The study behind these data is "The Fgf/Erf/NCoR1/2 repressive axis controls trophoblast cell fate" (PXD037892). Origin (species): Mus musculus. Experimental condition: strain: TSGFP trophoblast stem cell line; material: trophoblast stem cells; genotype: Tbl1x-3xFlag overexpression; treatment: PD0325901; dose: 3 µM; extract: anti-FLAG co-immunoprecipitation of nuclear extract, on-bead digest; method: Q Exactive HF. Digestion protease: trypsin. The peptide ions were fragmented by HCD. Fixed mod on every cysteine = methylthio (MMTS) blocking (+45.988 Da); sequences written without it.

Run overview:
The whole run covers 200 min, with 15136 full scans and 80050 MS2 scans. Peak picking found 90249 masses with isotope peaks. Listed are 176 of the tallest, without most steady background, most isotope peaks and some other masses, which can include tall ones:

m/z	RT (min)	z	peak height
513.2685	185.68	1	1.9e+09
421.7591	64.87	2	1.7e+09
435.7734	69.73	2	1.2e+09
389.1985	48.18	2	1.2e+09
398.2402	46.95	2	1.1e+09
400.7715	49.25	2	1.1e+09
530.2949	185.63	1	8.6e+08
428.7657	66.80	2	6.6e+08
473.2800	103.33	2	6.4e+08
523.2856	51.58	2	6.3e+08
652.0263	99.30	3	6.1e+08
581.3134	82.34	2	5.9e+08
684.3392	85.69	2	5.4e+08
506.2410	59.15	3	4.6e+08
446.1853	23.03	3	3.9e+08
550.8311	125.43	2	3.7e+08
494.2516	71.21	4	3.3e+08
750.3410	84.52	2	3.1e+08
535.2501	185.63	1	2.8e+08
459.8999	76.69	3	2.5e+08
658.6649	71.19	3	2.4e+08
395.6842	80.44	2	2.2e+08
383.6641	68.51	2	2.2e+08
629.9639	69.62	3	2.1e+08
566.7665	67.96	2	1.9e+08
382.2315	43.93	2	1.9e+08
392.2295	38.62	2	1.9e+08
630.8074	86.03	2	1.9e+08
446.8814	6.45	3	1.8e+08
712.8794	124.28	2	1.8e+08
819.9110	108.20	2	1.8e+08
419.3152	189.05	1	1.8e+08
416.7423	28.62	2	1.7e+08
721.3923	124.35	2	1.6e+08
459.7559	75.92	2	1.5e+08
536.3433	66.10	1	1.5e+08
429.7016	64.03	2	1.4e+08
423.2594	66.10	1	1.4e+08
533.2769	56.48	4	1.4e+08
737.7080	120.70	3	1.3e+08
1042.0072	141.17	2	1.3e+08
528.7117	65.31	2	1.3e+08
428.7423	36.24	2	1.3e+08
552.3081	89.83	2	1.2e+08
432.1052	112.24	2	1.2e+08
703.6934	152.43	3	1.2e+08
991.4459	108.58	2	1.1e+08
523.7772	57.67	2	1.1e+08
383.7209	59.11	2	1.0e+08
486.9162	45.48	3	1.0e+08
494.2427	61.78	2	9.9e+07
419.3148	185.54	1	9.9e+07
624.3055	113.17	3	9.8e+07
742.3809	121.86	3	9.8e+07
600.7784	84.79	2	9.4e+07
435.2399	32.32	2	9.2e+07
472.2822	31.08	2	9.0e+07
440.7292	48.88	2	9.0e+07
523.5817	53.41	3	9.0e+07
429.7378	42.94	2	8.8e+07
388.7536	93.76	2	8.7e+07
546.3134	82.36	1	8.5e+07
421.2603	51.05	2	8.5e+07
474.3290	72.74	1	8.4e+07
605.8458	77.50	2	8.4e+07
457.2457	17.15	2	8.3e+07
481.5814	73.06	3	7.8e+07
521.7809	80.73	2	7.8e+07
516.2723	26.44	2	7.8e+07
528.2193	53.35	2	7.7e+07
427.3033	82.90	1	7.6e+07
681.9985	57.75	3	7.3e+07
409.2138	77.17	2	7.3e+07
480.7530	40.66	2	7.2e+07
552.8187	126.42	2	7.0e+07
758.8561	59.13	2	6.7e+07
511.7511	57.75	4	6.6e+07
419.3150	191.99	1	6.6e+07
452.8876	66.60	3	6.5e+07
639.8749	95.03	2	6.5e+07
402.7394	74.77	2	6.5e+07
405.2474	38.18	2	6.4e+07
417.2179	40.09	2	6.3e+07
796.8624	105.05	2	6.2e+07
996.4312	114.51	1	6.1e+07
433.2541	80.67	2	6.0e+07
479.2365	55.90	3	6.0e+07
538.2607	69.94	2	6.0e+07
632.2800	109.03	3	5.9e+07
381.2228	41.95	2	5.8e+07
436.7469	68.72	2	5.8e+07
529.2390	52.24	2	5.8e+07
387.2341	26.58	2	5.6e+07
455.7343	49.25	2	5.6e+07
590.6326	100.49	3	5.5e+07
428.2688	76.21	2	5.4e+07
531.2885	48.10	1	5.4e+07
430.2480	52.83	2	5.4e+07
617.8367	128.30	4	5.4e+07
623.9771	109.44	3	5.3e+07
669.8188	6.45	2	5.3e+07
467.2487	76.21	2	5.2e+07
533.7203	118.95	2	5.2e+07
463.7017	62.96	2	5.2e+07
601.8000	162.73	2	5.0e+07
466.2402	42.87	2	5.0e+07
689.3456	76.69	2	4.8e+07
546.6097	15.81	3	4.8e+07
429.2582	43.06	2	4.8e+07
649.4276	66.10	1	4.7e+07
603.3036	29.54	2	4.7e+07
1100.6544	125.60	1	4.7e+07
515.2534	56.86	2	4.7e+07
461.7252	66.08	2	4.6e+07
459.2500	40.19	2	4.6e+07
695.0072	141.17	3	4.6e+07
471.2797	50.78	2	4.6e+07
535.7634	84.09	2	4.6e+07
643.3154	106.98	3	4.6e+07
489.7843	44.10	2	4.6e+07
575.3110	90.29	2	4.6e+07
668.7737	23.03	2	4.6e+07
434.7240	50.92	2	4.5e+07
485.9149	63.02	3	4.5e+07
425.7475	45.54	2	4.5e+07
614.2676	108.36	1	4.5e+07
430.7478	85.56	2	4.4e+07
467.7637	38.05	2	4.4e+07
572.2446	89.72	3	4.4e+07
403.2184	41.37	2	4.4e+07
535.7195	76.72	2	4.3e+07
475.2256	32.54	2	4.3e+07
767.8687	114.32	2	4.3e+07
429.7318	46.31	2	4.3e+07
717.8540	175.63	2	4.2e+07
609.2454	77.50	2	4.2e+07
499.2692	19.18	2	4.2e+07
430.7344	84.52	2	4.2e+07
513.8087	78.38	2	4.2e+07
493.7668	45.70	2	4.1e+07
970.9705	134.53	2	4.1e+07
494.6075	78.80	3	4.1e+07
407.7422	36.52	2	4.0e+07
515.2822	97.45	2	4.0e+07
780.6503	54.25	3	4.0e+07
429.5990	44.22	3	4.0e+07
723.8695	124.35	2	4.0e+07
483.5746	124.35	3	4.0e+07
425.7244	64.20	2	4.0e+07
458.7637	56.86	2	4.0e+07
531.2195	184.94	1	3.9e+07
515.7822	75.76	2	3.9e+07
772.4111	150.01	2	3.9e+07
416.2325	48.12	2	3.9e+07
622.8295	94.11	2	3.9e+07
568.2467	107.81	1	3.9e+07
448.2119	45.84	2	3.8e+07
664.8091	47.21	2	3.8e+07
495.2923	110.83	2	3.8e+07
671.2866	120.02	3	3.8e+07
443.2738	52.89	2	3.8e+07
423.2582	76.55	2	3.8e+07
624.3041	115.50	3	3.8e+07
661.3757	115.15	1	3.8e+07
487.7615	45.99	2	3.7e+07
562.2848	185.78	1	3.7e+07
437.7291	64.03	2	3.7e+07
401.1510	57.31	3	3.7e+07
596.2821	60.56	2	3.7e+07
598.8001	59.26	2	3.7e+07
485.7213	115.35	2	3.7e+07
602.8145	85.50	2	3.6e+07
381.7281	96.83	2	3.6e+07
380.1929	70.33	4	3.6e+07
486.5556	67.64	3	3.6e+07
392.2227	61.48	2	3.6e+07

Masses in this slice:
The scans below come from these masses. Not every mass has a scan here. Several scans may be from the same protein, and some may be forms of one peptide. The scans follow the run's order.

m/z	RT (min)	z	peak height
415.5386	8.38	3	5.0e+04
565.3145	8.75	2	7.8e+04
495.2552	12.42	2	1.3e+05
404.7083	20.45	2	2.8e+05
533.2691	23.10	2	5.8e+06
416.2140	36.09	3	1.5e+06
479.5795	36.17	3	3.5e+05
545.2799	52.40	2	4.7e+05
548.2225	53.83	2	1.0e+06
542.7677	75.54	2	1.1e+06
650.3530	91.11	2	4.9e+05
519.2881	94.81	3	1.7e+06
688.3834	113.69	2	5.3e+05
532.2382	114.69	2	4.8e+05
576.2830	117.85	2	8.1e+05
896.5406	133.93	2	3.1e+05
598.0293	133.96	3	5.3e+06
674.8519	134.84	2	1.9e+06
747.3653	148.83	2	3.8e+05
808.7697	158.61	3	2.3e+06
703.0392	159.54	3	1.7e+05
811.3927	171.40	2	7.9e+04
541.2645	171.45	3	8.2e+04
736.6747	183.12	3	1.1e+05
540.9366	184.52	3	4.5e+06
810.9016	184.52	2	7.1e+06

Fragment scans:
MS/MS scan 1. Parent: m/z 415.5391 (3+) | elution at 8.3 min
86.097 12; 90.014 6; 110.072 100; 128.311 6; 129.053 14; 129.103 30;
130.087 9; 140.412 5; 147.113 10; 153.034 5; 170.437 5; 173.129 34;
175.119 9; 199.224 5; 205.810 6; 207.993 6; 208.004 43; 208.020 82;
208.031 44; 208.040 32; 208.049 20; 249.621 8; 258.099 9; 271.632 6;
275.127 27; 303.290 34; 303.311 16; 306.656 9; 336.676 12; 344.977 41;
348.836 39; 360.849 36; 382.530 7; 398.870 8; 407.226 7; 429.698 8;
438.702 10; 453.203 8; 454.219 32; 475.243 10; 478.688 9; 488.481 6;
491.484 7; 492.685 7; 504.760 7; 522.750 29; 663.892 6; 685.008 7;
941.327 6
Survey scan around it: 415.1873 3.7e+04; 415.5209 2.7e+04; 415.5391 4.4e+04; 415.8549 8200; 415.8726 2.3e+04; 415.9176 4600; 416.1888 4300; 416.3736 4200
Best hit: SLHHASHYHR
Chance of being right: 80%
Other contenders: anything else - 20%
From: Zinc finger CCHC domain-containing protein 7 (Zcchc7, B1AX39), if the peptide is right
Fragment ions: 175.119 is y1 | 306.656 is y4^2+ | 454.219 is y7^2+ | 522.750 is y8^2+ | 348.836 is y8^3+ | 475.243 is b4 | 173.129 is a2 | 86.097 is immonium L/I | 110.072 is immonium H

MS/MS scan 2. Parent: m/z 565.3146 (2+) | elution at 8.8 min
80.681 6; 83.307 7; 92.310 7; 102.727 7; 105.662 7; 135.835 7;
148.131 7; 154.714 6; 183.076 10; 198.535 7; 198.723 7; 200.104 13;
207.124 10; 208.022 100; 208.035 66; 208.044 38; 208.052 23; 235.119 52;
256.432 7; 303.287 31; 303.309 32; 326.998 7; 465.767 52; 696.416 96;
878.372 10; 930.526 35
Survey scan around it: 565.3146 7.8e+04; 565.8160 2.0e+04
Best hit: unidentified

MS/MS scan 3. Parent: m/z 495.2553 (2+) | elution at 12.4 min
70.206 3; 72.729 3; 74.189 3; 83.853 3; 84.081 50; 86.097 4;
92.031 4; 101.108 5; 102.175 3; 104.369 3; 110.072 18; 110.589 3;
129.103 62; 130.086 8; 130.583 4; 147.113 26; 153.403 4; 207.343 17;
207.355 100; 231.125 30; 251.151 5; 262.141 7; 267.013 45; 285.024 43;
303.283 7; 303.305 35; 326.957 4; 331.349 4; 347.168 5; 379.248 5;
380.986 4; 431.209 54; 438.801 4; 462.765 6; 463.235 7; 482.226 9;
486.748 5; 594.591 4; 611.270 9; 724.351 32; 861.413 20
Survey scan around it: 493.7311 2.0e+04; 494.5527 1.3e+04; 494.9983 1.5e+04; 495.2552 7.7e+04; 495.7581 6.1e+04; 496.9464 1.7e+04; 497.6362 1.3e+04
Best hit: KHLEGYDK
Chance of being right: 99%
From: U3 small nucleolar RNA-associated protein 15 homolog (Utp15, Q8C7V3)
Fragment ions: 147.113 is y1 | 262.141 is y2 | 482.226 is y4 | 611.270 is y5 | 724.351 is y6 | 861.413 is y7 | 431.209 is y7^2+ | 379.248 is b3 | 129.103 is y1-H2O | 130.086 is y1-NH3 | 101.108 is a1 | 486.748 is prec-NH3^2+ | 84.081 is immonium K-NH3 | 86.097 is immonium L/I | 110.072 is immonium H

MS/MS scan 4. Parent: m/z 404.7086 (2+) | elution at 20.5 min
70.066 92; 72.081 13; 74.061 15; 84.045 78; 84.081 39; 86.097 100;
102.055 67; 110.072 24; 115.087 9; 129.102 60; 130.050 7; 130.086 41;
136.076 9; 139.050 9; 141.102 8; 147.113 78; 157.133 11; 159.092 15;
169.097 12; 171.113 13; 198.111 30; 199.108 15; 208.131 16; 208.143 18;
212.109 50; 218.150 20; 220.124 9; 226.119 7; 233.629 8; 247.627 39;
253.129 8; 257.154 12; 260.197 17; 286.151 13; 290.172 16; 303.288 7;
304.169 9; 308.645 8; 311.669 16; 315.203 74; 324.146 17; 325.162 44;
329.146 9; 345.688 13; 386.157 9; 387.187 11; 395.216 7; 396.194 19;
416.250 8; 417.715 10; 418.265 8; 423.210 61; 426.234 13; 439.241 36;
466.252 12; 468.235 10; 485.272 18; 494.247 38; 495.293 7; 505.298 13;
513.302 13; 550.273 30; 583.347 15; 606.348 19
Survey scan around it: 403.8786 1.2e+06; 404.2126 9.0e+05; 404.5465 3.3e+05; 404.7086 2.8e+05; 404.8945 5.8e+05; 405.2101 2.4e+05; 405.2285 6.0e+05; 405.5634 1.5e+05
Best hit: WHGPPSK
Chance of being right: 75%
Other contenders: anything else - 25%
From: Signal-induced proliferation-associated 1-like protein 2 (Sipa1l2, Q80TE4), if the peptide is right
Fragment ions: 147.113 is y1 | 485.272 is y5 | 311.669 is y6^2+ | 324.146 is b2 | 129.102 is y1-H2O | 130.086 is y1-NH3 | 396.194 is prec-NH3^2+ | 70.066 is immonium P | 84.081 is immonium K-NH3 | 110.072 is immonium H | 159.092 is immonium W
Likely also present: REHALTSGTIK/3 at m/z 404.89, with 260.197 is y2 | 286.151 is b2 | 418.265 is y4 | 423.210 is b3 | 494.247 is b4 | 505.298 is y5 | 606.348 is y6

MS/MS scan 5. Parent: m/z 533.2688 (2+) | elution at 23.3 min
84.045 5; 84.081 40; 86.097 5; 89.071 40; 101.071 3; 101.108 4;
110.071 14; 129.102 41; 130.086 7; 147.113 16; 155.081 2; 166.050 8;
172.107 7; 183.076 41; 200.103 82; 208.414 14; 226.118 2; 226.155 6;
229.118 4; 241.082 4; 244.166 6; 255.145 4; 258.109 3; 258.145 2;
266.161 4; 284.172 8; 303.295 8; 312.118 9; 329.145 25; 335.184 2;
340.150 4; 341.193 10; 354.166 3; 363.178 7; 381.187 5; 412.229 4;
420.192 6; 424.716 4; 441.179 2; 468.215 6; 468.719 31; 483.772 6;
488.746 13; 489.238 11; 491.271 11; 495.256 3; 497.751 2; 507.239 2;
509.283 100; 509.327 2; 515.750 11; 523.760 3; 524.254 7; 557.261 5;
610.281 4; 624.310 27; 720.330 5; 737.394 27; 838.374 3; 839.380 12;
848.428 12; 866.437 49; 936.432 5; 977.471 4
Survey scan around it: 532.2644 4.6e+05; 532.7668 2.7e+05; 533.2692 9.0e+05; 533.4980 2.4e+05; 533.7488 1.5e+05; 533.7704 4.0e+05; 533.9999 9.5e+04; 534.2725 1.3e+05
Best hit: AQELDPAGHK
Chance of being right: 99%
From: Ankyrin repeat domain-containing protein 11 (Ankrd11, E9Q4F7)
Fragment ions: 147.113 is y1 | 284.172 is y2 | 341.193 is y3 | 412.229 is y4 | 509.283 is y5 | 255.145 is y5^2+ | 624.310 is y6 | 737.394 is y7 | 866.437 is y8 | 497.751 is y9^2+ | 200.103 is b2 | 329.145 is b3 | 557.261 is b5 | 129.102 is y1-H2O | 130.086 is y1-NH3 | 266.161 is y2-H2O | 848.428 is y8-H2O | 424.716 is y8-H2O^2+ | 977.471 is y9-NH3 | 488.746 is y9-H2O^2+ | 489.238 is y9-NH3^2+ | 183.076 is b2-NH3 | 312.118 is b3-NH3 | 172.107 is a2 | 226.118 is internal PAG | 229.118 is internal LD | 258.109 is internal QE | 363.178 is internal PAGH | 84.045 is immonium E-H2O | 84.081 is immonium K-NH3 | 86.097 is immonium L/I | 101.071 is immonium Q | 101.108 is immonium K | 110.071 is immonium H

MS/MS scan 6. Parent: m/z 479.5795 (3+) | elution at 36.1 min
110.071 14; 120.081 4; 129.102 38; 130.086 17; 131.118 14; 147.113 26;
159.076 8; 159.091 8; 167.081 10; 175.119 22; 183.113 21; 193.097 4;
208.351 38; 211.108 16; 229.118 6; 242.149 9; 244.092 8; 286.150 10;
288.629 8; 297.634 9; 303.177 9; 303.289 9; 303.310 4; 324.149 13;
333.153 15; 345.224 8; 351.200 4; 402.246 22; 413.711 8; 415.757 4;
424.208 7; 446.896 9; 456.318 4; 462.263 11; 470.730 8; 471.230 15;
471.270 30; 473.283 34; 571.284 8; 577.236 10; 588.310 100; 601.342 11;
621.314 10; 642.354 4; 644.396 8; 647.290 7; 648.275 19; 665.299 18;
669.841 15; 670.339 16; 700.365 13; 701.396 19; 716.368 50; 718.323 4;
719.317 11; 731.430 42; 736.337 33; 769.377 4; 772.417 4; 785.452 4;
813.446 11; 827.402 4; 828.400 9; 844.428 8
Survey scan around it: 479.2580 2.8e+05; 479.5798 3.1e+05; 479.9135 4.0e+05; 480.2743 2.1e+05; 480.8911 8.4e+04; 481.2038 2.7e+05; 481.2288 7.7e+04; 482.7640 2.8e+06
Best hit: QQHEAAALN[+0.9840]AVQR
Chance of being right: 99%
From: Ankyrin repeat domain-containing protein 11 (Ankrd11, E9Q4F7)
Fragment ions: 175.119 is y1 | 303.177 is y2 | 402.246 is y3 | 473.283 is y4 | 588.310 is y5 | 701.396 is y6 | 351.200 is y6^2+ | 297.634 is b5^2+ | 665.299 is b6 | 333.153 is b6^2+ | 736.337 is b7 | 286.150 is y2-NH3 | 571.284 is y5-NH3 | 577.236 is b5-NH3 | 288.629 is b5-H2O^2+ | 647.290 is b6-H2O | 648.275 is b6-NH3 | 324.149 is b6-H2O^2+ | 718.323 is b7-H2O | 719.317 is b7-NH3 | 229.118 is internal LN[+0.9840] | 110.071 is immonium H

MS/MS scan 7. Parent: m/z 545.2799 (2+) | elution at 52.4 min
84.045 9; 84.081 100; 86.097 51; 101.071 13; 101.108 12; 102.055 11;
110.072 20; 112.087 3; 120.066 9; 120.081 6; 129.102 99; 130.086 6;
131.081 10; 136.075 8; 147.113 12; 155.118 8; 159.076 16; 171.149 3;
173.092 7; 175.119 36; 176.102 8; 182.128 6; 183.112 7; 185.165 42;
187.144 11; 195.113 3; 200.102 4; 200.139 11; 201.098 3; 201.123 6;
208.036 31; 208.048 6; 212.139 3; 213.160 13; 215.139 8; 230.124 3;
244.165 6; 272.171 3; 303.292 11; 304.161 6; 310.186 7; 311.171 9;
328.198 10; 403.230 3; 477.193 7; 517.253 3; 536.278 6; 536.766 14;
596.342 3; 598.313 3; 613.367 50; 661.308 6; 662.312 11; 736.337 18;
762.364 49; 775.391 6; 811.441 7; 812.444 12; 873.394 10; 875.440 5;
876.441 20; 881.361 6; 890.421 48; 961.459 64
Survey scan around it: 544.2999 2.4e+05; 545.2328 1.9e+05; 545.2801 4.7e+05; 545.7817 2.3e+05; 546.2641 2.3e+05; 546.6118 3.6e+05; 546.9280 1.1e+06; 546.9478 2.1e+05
Best hit: KAQCPIVER
Chance of being right: 99%
From: Small ribosomal subunit protein uS7 (Rps5, P97461)
Fragment ions: 175.119 is y1 | 304.161 is y2 | 403.230 is y3 | 613.367 is y5 | 762.364 is y6 | 890.421 is y7 | 961.459 is y8 | 200.139 is b2 | 328.198 is b3 | 477.193 is b4 | 596.342 is y5-NH3 | 873.394 is y7-NH3 | 182.128 is b2-H2O | 183.112 is b2-NH3 | 310.186 is b3-H2O | 311.171 is b3-NH3 | 101.108 is a1 | 536.278 is prec-H2O^2+ | 536.766 is prec-NH3^2+ | 185.165 is internal IV-CO | 200.102 is internal AQ | 213.160 is internal IV | 84.045 is immonium E-H2O | 84.081 is immonium K-NH3 | 86.097 is immonium L/I | 101.071 is immonium Q | 102.055 is immonium E | 112.087 is immonium R-NH3

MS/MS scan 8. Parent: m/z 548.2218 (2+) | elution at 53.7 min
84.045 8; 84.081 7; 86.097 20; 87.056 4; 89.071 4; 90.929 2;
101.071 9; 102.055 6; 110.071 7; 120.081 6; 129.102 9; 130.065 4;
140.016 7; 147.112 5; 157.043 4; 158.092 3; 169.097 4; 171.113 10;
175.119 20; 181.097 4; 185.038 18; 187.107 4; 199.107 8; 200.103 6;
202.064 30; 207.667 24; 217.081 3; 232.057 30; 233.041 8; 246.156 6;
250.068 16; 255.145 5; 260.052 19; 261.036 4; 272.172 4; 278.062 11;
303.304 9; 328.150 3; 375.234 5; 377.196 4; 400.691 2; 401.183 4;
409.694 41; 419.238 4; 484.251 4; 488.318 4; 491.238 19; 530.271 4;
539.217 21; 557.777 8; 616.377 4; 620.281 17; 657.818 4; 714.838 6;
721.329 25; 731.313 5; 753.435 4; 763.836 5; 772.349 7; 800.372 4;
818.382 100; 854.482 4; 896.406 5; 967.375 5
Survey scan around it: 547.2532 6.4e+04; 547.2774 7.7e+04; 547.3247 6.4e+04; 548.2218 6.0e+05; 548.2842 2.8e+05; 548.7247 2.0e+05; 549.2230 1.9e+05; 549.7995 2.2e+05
Best hit: QCPTENMAR
Chance of being right: 99%
From: U4/U6 small nuclear ribonucleoprotein Prp3 (Prpf3, Q922U1)
Fragment ions: 175.119 is y1 | 246.156 is y2 | 377.196 is y3 | 491.238 is y4 | 620.281 is y5 | 721.329 is y6 | 818.382 is y7 | 409.694 is y7^2+ | 967.375 is y8 | 278.062 is b2 | 158.092 is y1-NH3 | 800.372 is y7-H2O | 400.691 is y7-H2O^2+ | 401.183 is y7-NH3^2+ | 260.052 is b2-H2O | 261.036 is b2-NH3 | 101.071 is a1 | 250.068 is a2 | 539.217 is prec-H2O^2+ | 171.113 is internal PT-CO | 181.097 is internal PT-H2O | 199.107 is internal PT | 328.150 is internal PTE | 84.045 is immonium E-H2O | 87.056 is immonium N | 102.055 is immonium E

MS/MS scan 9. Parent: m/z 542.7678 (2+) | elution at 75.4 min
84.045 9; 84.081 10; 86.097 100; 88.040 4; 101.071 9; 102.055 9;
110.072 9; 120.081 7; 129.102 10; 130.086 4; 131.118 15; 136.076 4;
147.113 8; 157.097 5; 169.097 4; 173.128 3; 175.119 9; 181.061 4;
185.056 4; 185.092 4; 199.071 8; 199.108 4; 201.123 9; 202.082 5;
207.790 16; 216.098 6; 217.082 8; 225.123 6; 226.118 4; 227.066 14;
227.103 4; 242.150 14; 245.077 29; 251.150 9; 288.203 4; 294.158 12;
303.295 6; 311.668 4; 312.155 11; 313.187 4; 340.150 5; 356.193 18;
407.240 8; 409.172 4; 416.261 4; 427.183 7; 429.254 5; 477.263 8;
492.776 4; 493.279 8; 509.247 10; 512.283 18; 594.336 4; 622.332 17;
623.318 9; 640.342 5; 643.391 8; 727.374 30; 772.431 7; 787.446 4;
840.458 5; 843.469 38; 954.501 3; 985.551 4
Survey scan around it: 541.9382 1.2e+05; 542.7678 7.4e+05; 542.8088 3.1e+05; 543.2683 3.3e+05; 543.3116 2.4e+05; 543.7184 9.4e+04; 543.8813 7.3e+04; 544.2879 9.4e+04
Best hit: EDISQGVHIS
Chance of being right: 99%
From: U4/U6 small nuclear ribonucleoprotein Prp3 (Prpf3, Q922U1)
Fragment ions: 356.193 is y3 | 512.283 is y5 | 640.342 is y6 | 727.374 is y7 | 840.458 is y8 | 245.077 is b2 | 88.040 is y1-H2O | 201.123 is y2-H2O | 622.332 is y6-H2O | 623.318 is y6-NH3 | 311.668 is y6-H2O^2+ | 227.066 is b2-H2O | 340.150 is b3-H2O | 427.183 is b4-H2O | 102.055 is a1 | 217.082 is a2 | 129.102 is internal GV-CO | 157.097 is internal GV | 216.098 is internal SQ | 251.150 is internal HI | 294.158 is internal GVH | 407.240 is internal GVHI | 84.045 is immonium E-H2O | 86.097 is immonium L/I | 101.071 is immonium Q | 110.072 is immonium H

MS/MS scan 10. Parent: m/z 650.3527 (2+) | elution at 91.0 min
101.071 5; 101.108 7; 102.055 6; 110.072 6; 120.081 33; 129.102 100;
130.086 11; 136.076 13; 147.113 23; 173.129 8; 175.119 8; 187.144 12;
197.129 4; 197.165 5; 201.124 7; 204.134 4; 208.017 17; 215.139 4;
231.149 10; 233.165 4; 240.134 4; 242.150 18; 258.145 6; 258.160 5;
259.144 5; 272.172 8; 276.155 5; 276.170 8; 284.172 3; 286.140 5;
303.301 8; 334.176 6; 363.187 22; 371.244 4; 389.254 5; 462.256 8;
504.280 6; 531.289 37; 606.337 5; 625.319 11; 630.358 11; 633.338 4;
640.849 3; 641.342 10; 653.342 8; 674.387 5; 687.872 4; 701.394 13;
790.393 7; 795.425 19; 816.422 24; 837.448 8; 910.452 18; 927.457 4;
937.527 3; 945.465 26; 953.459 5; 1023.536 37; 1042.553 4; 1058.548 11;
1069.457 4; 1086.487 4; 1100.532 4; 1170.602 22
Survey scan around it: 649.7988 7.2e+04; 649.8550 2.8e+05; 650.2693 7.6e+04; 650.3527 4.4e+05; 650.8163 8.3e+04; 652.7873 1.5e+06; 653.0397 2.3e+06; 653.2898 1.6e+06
Best hit: GAILEDAVPSTAR
Chance of being right: 90%
From: Signal-induced proliferation-associated 1-like protein 2 (Sipa1l2, Q80TE4)
Fragment ions: 175.119 is y1 | 531.289 is y5 | 630.358 is y6 | 701.394 is y7 | 816.422 is y8 | 945.465 is y9 | 1058.548 is y10 | 242.150 is b3 | 927.457 is y9-H2O | 101.071 is a2 | 641.342 is prec-H2O^2+ | 286.140 is internal DAV | 102.055 is immonium E
Likely also present: KFLDGIYVSEK/2 at m/z 649.85, with 147.113 is y1 | 276.155 is y2 | 276.170 is b2 | 363.187 is y3 | 389.254 is b3 | 462.256 is y4 | 504.280 is b4 | 625.319 is y5 | 674.387 is b6 | 795.425 is y7 | 837.448 is b7 | 910.452 is y8 | 1023.536 is y9 | 1170.602 is y10

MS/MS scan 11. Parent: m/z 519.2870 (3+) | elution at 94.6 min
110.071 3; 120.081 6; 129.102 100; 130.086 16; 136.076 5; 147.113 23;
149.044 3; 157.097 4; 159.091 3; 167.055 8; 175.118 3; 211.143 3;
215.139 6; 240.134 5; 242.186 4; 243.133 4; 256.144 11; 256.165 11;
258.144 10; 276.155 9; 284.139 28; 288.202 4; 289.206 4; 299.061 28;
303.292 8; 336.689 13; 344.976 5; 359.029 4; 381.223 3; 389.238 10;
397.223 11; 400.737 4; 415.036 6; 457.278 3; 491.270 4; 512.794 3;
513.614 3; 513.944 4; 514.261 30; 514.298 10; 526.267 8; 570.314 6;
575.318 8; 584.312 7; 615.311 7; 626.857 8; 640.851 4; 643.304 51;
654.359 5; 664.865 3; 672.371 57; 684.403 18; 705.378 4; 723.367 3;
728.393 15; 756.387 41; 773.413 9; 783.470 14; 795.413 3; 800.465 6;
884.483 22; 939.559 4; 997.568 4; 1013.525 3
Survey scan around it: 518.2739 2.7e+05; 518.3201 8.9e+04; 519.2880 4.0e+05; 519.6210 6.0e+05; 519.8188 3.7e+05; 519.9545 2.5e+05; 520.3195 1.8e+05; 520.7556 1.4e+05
Best hit: RELDELKPWIEK
Chance of being right: 99%
From: U4/U6 small nuclear ribonucleoprotein Prp3 (Prpf3, Q922U1)
Fragment ions: 147.113 is y1 | 276.155 is y2 | 389.238 is y3 | 575.318 is y4 | 672.371 is y5 | 336.689 is y5^2+ | 800.465 is y6 | 400.737 is y6^2+ | 457.278 is y7^2+ | 514.261 is b4 | 643.304 is b5 | 756.387 is b6 | 884.483 is b7 | 491.270 is b8^2+ | 584.312 is b9^2+ | 640.851 is b10^2+ | 705.378 is b11^2+ | 129.102 is y1-H2O | 130.086 is y1-NH3 | 258.144 is y2-H2O | 654.359 is y5-H2O | 512.794 is y8-H2O^2+ | 381.223 is b3-H2O | 615.311 is a5 | 728.393 is a6 | 513.614 is prec-NH3^3+ | 215.139 is internal EL-CO | 242.186 is internal LK | 243.133 is internal EL | 256.144 is internal PW-CO | 284.139 is internal PW | 397.223 is internal PWI | 526.267 is internal PWIE | 159.091 is immonium W | 513.944 is prec-NH3^3+ M+1

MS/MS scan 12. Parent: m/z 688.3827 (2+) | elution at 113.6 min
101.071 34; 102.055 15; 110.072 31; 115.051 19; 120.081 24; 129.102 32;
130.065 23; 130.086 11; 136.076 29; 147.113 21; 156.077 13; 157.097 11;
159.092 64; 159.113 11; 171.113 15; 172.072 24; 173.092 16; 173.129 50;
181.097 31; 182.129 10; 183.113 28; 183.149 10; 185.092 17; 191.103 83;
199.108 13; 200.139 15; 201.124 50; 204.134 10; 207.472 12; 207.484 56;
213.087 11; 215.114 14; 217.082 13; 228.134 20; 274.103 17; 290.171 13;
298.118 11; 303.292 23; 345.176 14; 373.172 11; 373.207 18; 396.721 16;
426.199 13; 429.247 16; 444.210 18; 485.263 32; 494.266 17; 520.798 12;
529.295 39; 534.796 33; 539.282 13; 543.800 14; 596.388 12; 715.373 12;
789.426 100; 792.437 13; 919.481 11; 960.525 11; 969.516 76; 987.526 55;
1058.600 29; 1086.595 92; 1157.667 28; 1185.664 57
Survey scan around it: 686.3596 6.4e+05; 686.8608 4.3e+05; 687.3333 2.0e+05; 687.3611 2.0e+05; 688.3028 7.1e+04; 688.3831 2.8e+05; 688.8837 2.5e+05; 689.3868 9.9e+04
Best hit: RVLGFSEPTVVTA
Chance of being right: 70%
Other contenders: anything else - 30%
From: U4/U6 small nuclear ribonucleoprotein Prp3 (Prpf3, Q922U1), if the peptide is right
Fragment ions: 191.103 is y2 | 290.171 is y3 | 789.426 is b7 | 987.526 is b9 | 494.266 is b9^2+ | 1086.595 is b10 | 543.800 is b10^2+ | 1185.664 is b11 | 173.092 is y2-H2O | 969.516 is b9-H2O | 485.263 is b9-H2O^2+ | 534.796 is b10-H2O^2+ | 1058.600 is a10 | 1157.667 is a11 | 102.055 is immonium E | 120.081 is immonium F

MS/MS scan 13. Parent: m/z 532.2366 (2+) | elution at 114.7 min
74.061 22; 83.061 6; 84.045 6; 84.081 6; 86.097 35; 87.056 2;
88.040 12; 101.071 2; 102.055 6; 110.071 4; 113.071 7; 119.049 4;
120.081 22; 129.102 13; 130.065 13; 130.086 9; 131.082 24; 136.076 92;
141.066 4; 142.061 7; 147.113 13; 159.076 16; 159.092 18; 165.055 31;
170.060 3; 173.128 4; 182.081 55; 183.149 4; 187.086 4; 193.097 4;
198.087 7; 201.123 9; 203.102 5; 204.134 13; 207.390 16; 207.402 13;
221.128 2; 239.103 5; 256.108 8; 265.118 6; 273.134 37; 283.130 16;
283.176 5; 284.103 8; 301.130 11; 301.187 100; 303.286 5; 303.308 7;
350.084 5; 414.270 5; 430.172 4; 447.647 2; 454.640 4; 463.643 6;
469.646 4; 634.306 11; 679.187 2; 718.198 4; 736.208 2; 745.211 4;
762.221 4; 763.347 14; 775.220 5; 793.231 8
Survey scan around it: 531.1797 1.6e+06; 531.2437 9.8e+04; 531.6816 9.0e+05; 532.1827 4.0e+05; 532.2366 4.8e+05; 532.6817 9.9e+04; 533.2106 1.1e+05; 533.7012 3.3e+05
Best hit: NWECAIPGK
Chance of being right: 99%
From: SUMO-conjugating enzyme UBC9 (Ube2i, P63280)
Fragment ions: 147.113 is y1 | 204.134 is y2 | 301.187 is y3 | 414.270 is y4 | 634.306 is y6 | 763.347 is y7 | 301.130 is b2 | 430.172 is b3 | 129.102 is y1-H2O | 130.086 is y1-NH3 | 283.176 is y3-H2O | 284.103 is b2-NH3 | 87.056 is a1 | 273.134 is a2 | 350.084 is internal ECA | 84.045 is immonium E-H2O | 84.081 is immonium K-NH3 | 86.097 is immonium L/I | 102.055 is immonium E | 159.092 is immonium W

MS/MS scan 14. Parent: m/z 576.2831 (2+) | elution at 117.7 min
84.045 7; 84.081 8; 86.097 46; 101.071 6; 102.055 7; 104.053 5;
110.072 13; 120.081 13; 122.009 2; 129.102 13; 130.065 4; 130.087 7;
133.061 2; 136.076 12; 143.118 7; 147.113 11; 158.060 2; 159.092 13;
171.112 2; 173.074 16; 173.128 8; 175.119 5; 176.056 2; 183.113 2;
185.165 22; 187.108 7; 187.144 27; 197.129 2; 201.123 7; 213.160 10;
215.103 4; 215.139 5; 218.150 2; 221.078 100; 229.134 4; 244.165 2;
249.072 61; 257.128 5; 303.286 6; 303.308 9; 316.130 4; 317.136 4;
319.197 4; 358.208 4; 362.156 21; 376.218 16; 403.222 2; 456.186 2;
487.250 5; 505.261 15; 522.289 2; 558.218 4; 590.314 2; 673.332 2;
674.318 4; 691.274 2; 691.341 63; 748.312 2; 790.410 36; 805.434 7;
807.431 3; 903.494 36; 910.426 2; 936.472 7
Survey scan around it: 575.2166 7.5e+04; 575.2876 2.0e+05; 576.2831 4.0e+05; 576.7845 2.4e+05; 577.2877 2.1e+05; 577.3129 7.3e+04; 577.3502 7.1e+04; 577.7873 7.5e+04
Best hit: CVLVWEGTAK
Chance of being right: 99%
From: U4/U6 small nuclear ribonucleoprotein Prp3 (Prpf3, Q922U1)
Fragment ions: 147.113 is y1 | 218.150 is y2 | 319.197 is y3 | 376.218 is y4 | 505.261 is y5 | 691.341 is y6 | 790.410 is y7 | 903.494 is y8 | 249.072 is b2 | 362.156 is b3 | 129.102 is y1-H2O | 130.087 is y1-NH3 | 201.123 is y2-NH3 | 358.208 is y4-H2O | 487.250 is y5-H2O | 673.332 is y6-H2O | 674.318 is y6-NH3 | 122.009 is a1 | 221.078 is a2 | 185.165 is internal VL-CO | 213.160 is internal VL | 316.130 is internal WE | 84.045 is immonium E-H2O | 84.081 is immonium K-NH3 | 86.097 is immonium L/I | 102.055 is immonium E | 159.092 is immonium W

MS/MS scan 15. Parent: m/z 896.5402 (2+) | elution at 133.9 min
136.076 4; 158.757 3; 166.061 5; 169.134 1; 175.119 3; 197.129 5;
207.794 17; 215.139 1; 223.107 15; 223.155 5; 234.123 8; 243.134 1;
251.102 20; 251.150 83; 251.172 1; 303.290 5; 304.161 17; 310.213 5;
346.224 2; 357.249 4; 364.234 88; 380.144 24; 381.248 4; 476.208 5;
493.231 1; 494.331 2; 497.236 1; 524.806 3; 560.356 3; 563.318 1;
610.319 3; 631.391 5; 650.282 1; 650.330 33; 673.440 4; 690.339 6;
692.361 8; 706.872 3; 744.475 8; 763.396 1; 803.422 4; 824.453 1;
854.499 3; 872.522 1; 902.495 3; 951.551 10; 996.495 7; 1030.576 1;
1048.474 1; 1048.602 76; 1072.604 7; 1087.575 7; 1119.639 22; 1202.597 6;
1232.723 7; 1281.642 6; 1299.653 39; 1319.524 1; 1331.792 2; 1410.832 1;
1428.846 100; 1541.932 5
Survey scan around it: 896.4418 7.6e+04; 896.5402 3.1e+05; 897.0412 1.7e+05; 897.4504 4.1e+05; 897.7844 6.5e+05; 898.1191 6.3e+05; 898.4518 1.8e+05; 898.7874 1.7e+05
Best hit: LHIPVIAPPPSLAEPLK
Chance of being right: 99%
From: Ankyrin repeat domain-containing protein 11 (Ankrd11, E9Q4F7)
Fragment ions: 357.249 is y3 | 854.499 is y8 | 951.551 is y9 | 1048.602 is y10 | 524.806 is y10^2+ | 1119.639 is y11 | 1232.723 is y12 | 1331.792 is y13 | 1428.846 is y14 | 1541.932 is y15 | 251.150 is b2 | 364.234 is b3 | 560.356 is b5 | 673.440 is b6 | 744.475 is b7 | 1410.832 is y14-H2O | 346.224 is b3-H2O | 223.155 is a2 | 169.134 is internal PV-CO | 197.129 is internal PV | 310.213 is internal IPV | 381.248 is internal PVIA | 563.318 is internal PPPSLA

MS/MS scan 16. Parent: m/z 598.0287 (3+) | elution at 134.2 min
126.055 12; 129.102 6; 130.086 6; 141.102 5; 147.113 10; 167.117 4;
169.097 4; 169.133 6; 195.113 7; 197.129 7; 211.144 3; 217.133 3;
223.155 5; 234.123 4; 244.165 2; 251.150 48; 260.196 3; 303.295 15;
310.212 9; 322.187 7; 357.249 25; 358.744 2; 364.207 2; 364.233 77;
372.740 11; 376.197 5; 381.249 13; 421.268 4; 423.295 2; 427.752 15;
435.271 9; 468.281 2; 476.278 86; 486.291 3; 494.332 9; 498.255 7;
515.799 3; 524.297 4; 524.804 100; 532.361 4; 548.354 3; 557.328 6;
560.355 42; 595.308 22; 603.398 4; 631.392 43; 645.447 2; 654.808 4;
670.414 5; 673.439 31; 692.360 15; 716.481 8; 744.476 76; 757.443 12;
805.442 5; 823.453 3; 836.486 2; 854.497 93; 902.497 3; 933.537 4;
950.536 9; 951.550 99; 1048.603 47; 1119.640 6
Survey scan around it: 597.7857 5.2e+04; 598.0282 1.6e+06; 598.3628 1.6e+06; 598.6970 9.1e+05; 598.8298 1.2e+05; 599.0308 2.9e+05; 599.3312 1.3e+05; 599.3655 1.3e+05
Same neutral mass as scan 15, in a different charge state and at about the same time. Recurring here: scan 15's b6, b7, y3, y8, y9, y10, y10^2+ and y11.
Best hit: LHIPVIAPPPSLAEPLK
Chance of being right: 99%
From: Ankyrin repeat domain-containing protein 11 (Ankrd11, E9Q4F7)
Fragment ions: 147.113 is y1 | 260.196 is y2 | 357.249 is y3 | 486.291 is y4 | 557.328 is y5 | 670.414 is y6 | 757.443 is y7 | 854.497 is y8 | 427.752 is y8^2+ | 951.550 is y9 | 476.278 is y9^2+ | 1048.603 is y10 | 524.804 is y10^2+ | 1119.640 is y11 | 251.150 is b2 | 364.233 is b3 | 560.355 is b5 | 673.439 is b6 | 744.476 is b7 | 372.740 is b7^2+ | 421.268 is b8^2+ | 129.102 is y1-H2O | 130.086 is y1-NH3 | 468.281 is y4-H2O | 836.486 is y8-H2O | 933.537 is y9-H2O | 515.799 is y10-H2O^2+ | 223.155 is a2 | 532.361 is a5 | 645.447 is a6 | 716.481 is a7 | 141.102 is internal AP-CO | 167.117 is internal PP-CO | 169.097 is internal AP | 169.133 is internal PV-CO | 195.113 is internal PP | 197.129 is internal PV | 211.144 is internal IP | 310.212 is internal IPV | 381.249 is internal PVIA | 423.295 is internal IPVI | 498.255 is internal PSLAE | 595.308 is internal PPSLAE

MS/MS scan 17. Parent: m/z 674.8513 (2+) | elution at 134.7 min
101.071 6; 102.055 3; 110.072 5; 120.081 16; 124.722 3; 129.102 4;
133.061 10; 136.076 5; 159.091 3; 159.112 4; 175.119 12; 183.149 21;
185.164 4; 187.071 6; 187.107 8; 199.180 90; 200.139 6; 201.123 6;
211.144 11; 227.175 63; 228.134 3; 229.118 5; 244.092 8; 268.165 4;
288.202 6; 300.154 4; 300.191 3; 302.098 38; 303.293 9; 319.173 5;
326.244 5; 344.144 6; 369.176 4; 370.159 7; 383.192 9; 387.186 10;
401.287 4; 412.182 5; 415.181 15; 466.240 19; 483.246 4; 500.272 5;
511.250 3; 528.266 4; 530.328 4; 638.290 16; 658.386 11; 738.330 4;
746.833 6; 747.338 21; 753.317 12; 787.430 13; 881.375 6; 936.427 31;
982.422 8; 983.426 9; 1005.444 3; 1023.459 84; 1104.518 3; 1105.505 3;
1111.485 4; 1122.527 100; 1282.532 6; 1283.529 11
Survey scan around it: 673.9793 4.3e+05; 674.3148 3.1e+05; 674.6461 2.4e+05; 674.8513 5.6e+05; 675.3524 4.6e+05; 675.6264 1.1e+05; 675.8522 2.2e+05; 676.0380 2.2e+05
Best hit: LIVSCEQEILR
Chance of being right: 99%
From: Ankyrin repeat domain-containing protein 11 (Ankrd11, E9Q4F7)
Fragment ions: 175.119 is y1 | 288.202 is y2 | 401.287 is y3 | 530.328 is y4 | 658.386 is y5 | 787.430 is y6 | 936.427 is y7 | 1023.459 is y8 | 1122.527 is y9 | 227.175 is b2 | 326.244 is b3 | 1005.444 is y8-H2O | 1104.518 is y9-H2O | 1105.505 is y9-NH3 | 199.180 is a2 | 159.112 is internal VS-CO | 187.107 is internal VS | 300.191 is internal IVS | 101.071 is immonium Q | 102.055 is immonium E

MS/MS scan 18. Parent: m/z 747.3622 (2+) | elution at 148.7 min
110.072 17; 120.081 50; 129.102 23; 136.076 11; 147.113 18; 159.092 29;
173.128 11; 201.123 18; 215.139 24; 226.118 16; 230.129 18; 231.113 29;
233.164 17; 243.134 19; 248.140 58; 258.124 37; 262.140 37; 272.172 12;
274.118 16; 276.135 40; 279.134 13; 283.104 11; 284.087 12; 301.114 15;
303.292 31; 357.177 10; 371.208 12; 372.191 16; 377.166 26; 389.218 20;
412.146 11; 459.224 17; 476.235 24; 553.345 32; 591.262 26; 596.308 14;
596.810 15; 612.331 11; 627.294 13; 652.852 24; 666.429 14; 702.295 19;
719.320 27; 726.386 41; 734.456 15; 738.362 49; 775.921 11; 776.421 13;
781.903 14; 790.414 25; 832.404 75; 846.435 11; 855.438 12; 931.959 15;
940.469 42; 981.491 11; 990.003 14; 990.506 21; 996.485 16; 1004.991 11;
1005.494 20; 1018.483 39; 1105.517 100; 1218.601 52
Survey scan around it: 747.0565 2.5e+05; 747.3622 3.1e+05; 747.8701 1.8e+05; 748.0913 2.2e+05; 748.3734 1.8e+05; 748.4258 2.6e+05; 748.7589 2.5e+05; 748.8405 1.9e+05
Best hit: QFISWLQDVDDK
Chance of being right: 90%
From: Ankyrin repeat domain-containing protein 11 (Ankrd11, E9Q4F7)
Fragment ions: 147.113 is y1 | 262.140 is y2 | 377.166 is y3 | 476.235 is y4 | 591.262 is y5 | 719.320 is y6 | 832.404 is y7 | 1105.517 is y9 | 1218.601 is y10 | 276.135 is b2 | 389.218 is b3 | 129.102 is y1-H2O | 702.295 is y6-NH3 | 258.124 is b2-H2O | 371.208 is b3-H2O | 372.191 is b3-NH3 | 459.224 is b4-NH3 | 248.140 is a2 | 738.362 is prec-H2O^2+ | 173.128 is internal IS-CO | 201.123 is internal IS | 274.118 is internal SW | 357.177 is internal LQD | 120.081 is immonium F | 159.092 is immonium W

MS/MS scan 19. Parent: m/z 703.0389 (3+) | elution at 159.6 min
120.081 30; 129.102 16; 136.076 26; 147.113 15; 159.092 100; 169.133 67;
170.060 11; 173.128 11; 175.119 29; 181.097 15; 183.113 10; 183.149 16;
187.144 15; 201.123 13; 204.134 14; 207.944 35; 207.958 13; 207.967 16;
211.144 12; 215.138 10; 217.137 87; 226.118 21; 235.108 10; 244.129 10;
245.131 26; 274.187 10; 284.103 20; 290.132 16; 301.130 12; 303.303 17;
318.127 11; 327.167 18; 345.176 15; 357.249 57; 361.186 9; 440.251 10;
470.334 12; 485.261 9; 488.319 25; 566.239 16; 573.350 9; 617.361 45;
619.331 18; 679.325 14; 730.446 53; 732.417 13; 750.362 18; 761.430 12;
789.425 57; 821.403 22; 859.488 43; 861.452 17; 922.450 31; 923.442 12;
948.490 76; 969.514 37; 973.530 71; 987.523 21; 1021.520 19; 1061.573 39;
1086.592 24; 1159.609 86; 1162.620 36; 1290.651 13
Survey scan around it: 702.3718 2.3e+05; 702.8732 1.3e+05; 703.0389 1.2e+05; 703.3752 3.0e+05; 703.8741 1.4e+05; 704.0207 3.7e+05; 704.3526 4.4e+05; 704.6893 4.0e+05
Best hit: RVLGFSEPTVVTAALNCVGK
Chance of being right: 99%
From: U4/U6 small nuclear ribonucleoprotein Prp3 (Prpf3, Q922U1)
Fragment ions: 147.113 is y1 | 204.134 is y2 | 566.239 is y5 | 679.325 is y6 | 750.362 is y7 | 821.403 is y8 | 922.450 is y9 | 1021.520 is y10 | 573.350 is b5 | 789.425 is b7 | 987.523 is b9 | 1086.592 is b10 | 129.102 is y1-H2O | 120.081 is b2-NH3^2+ | 969.514 is b9-H2O | 485.261 is b9-H2O^2+ | 761.430 is a7 | 226.118 is internal TAA-H2O | 244.129 is internal TAA
Likely also present: IMWNELETLVR/2 at m/z 702.37, with 175.119 is y1 | 245.131 is b2 | 274.187 is y2 | 488.319 is y4 | 617.361 is y5 | 730.446 is y6 | 859.488 is y7 | 973.530 is y8 | 1159.609 is y9 | 1290.651 is y10

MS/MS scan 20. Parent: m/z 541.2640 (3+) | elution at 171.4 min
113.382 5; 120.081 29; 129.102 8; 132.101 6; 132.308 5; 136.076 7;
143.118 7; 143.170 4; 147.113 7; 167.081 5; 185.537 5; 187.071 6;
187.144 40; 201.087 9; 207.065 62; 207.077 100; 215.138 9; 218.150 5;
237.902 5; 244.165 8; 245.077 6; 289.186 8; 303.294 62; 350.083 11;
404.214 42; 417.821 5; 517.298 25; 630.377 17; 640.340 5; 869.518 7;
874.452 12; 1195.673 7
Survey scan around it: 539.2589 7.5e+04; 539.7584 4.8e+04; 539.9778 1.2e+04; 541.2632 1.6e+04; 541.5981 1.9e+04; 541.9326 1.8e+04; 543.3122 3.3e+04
Best hit: TIAECLADELIN[+0.9840]AAK
Chance of being right: 99%
From: Small ribosomal subunit protein uS7 (Rps5, P97461)
Fragment ions: 147.113 is y1 | 218.150 is y2 | 289.186 is y3 | 404.214 is y4 | 517.298 is y5 | 630.377 is y6 | 874.452 is y8 | 215.138 is b2 | 129.102 is y1-H2O | 187.144 is a2 | 350.083 is internal AEC

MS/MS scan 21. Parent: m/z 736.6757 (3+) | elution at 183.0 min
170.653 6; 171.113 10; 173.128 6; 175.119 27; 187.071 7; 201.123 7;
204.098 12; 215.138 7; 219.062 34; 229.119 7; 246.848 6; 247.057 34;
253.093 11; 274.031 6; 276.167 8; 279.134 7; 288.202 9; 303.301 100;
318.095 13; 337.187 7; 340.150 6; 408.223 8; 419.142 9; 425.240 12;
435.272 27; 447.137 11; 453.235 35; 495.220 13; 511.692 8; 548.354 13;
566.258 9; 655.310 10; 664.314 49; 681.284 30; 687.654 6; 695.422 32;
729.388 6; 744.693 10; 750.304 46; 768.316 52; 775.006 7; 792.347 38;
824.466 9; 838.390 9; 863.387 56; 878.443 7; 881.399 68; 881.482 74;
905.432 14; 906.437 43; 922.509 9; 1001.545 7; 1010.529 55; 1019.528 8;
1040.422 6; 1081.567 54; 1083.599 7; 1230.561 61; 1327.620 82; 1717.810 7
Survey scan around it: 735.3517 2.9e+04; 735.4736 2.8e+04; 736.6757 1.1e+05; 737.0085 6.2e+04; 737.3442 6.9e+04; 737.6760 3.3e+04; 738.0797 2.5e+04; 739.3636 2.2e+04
Best hit: HDELADSLPCAEGEFIFLR
Chance of being right: 99%
From: 5'-3' exoribonuclease 2 (Xrn2, Q9DBR1)
Fragment ions: 175.119 is y1 | 288.202 is y2 | 435.272 is y3 | 548.354 is y4 | 695.422 is y5 | 824.466 is y6 | 881.482 is y7 | 1010.529 is y8 | 1081.567 is y9 | 1230.561 is y10 | 1327.620 is y11 | 664.314 is y11^2+ | 253.093 is b2 | 495.220 is b4 | 566.258 is b5 | 681.284 is b6 | 768.316 is b7 | 881.399 is b8 | 655.310 is y11-H2O^2+ | 905.432 is y16-NH3^2+ | 750.304 is b7-H2O | 863.387 is b8-H2O | 173.128 is internal SL-CO | 187.071 is internal AD | 201.123 is internal SL | 219.062 is internal PC-CO | 247.057 is internal PC | 318.095 is internal PCA | 447.137 is internal PCAE

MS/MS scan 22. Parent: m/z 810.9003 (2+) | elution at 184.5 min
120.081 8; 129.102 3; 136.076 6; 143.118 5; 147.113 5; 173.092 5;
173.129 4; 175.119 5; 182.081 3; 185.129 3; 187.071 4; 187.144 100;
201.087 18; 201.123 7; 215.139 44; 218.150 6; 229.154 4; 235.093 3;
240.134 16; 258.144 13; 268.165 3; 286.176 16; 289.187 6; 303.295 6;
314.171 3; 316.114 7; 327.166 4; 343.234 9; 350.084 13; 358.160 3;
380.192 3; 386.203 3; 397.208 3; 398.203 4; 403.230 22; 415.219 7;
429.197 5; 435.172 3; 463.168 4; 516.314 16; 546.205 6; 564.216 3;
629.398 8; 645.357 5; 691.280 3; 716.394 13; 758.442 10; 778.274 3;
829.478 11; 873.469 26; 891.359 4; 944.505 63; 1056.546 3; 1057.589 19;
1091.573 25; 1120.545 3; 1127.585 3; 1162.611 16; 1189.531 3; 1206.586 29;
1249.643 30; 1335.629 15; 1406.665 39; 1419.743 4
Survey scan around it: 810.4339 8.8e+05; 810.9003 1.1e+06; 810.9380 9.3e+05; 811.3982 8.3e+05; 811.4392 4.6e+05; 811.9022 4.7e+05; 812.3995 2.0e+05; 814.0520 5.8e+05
Relative to scan 20, this peptide measures about 0.98 Da lighter. Recurring here: that scan's b2, y1, y2 and y3. Moved by the same mass: that scan's y4 to 403.230, y5 to 516.314, y6 to 629.398, y8 to 873.469.
Best hit: TIAECLADELINAAK
Chance of being right: 99%
From: Small ribosomal subunit protein uS7 (Rps5, P97461)
Fragment ions: 147.113 is y1 | 218.150 is y2 | 289.187 is y3 | 403.230 is y4 | 516.314 is y5 | 629.398 is y6 | 758.442 is y7 | 873.469 is y8 | 944.505 is y9 | 1057.589 is y10 | 1206.586 is y11 | 1335.629 is y12 | 1406.665 is y13 | 215.139 is b2 | 286.176 is b3 | 415.219 is b4 | 564.216 is b5 | 129.102 is y1-H2O | 201.123 is y2-NH3 | 386.203 is y4-NH3 | 268.165 is b3-H2O | 397.208 is b4-H2O | 546.205 is b5-H2O | 187.144 is a2 | 173.092 is internal AE-CO | 185.129 is internal IA | 187.071 is internal AD | 201.087 is internal AE | 314.171 is internal IAE | 316.114 is internal ADE | 350.084 is internal AEC | 358.160 is internal DEL | 429.197 is internal LADE | 463.168 is internal IAEC

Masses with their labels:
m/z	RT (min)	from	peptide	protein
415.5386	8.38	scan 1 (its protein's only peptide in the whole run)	SLHHASHYHR (uncertain)	Zcchc7, if the peptide is right (rests on one peptide)
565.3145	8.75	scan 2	not assigned	-
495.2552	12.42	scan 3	KHLEGYDK	Utp15
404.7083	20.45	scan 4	WHGPPSK (uncertain)	Sipa1l2, if the peptide is right
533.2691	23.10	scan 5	AQELDPAGHK	Ankrd11
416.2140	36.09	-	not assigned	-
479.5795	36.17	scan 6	QQHEAAALN[+0.9840]AVQR	Ankrd11
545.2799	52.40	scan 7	KAQCPIVER	Rps5
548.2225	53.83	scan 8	QCPTENMAR	Prpf3
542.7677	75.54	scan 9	EDISQGVHIS	Prpf3
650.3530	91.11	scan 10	GAILEDAVPSTAR	Sipa1l2
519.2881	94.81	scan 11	RELDELKPWIEK	Prpf3
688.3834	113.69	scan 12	RVLGFSEPTVVTA (uncertain)	Prpf3, if the peptide is right
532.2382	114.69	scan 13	NWECAIPGK	Ube2i
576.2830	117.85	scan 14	CVLVWEGTAK	Prpf3
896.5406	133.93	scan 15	LHIPVIAPPPSLAEPLK	Ankrd11
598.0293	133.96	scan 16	LHIPVIAPPPSLAEPLK	Ankrd11
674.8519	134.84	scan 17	LIVSCEQEILR	Ankrd11
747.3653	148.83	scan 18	QFISWLQDVDDK	Ankrd11
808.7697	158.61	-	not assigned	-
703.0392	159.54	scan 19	RVLGFSEPTVVTAALNCVGK	Prpf3
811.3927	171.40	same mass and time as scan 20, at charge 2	TIAECLADELIN[+0.9840]AAK	Rps5
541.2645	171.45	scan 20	TIAECLADELIN[+0.9840]AAK	Rps5
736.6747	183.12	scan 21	HDELADSLPCAEGEFIFLR	Xrn2
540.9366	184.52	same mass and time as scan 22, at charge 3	TIAECLADELINAAK	Rps5
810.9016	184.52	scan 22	TIAECLADELINAAK	Rps5

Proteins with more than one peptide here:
- Scans 5, 6, 15, 16, 17 and 18: 5 peptides of Ankyrin repeat domain-containing protein 11 (Ankrd11, E9Q4F7). These scans cover residues 2466-2482, 2506-2516, 2566-2577, 2589-2601 and 2608-2617 of its 2643 residues.
- Scans 7, 20 and 22: 2 peptides of Small ribosomal subunit protein uS7 (Rps5, P97461). These scans cover residues 63-71 and 168-182 of its 204 residues.
- Scans 8, 9, 11, 14 and 19: 5 peptides of U4/U6 small nuclear ribonucleoprotein Prp3 (Prpf3, Q922U1). These scans cover residues 6-17, 21-40, 535-544, 630-639 and 650-658 of its 683 residues. Scan 12 may belong here too.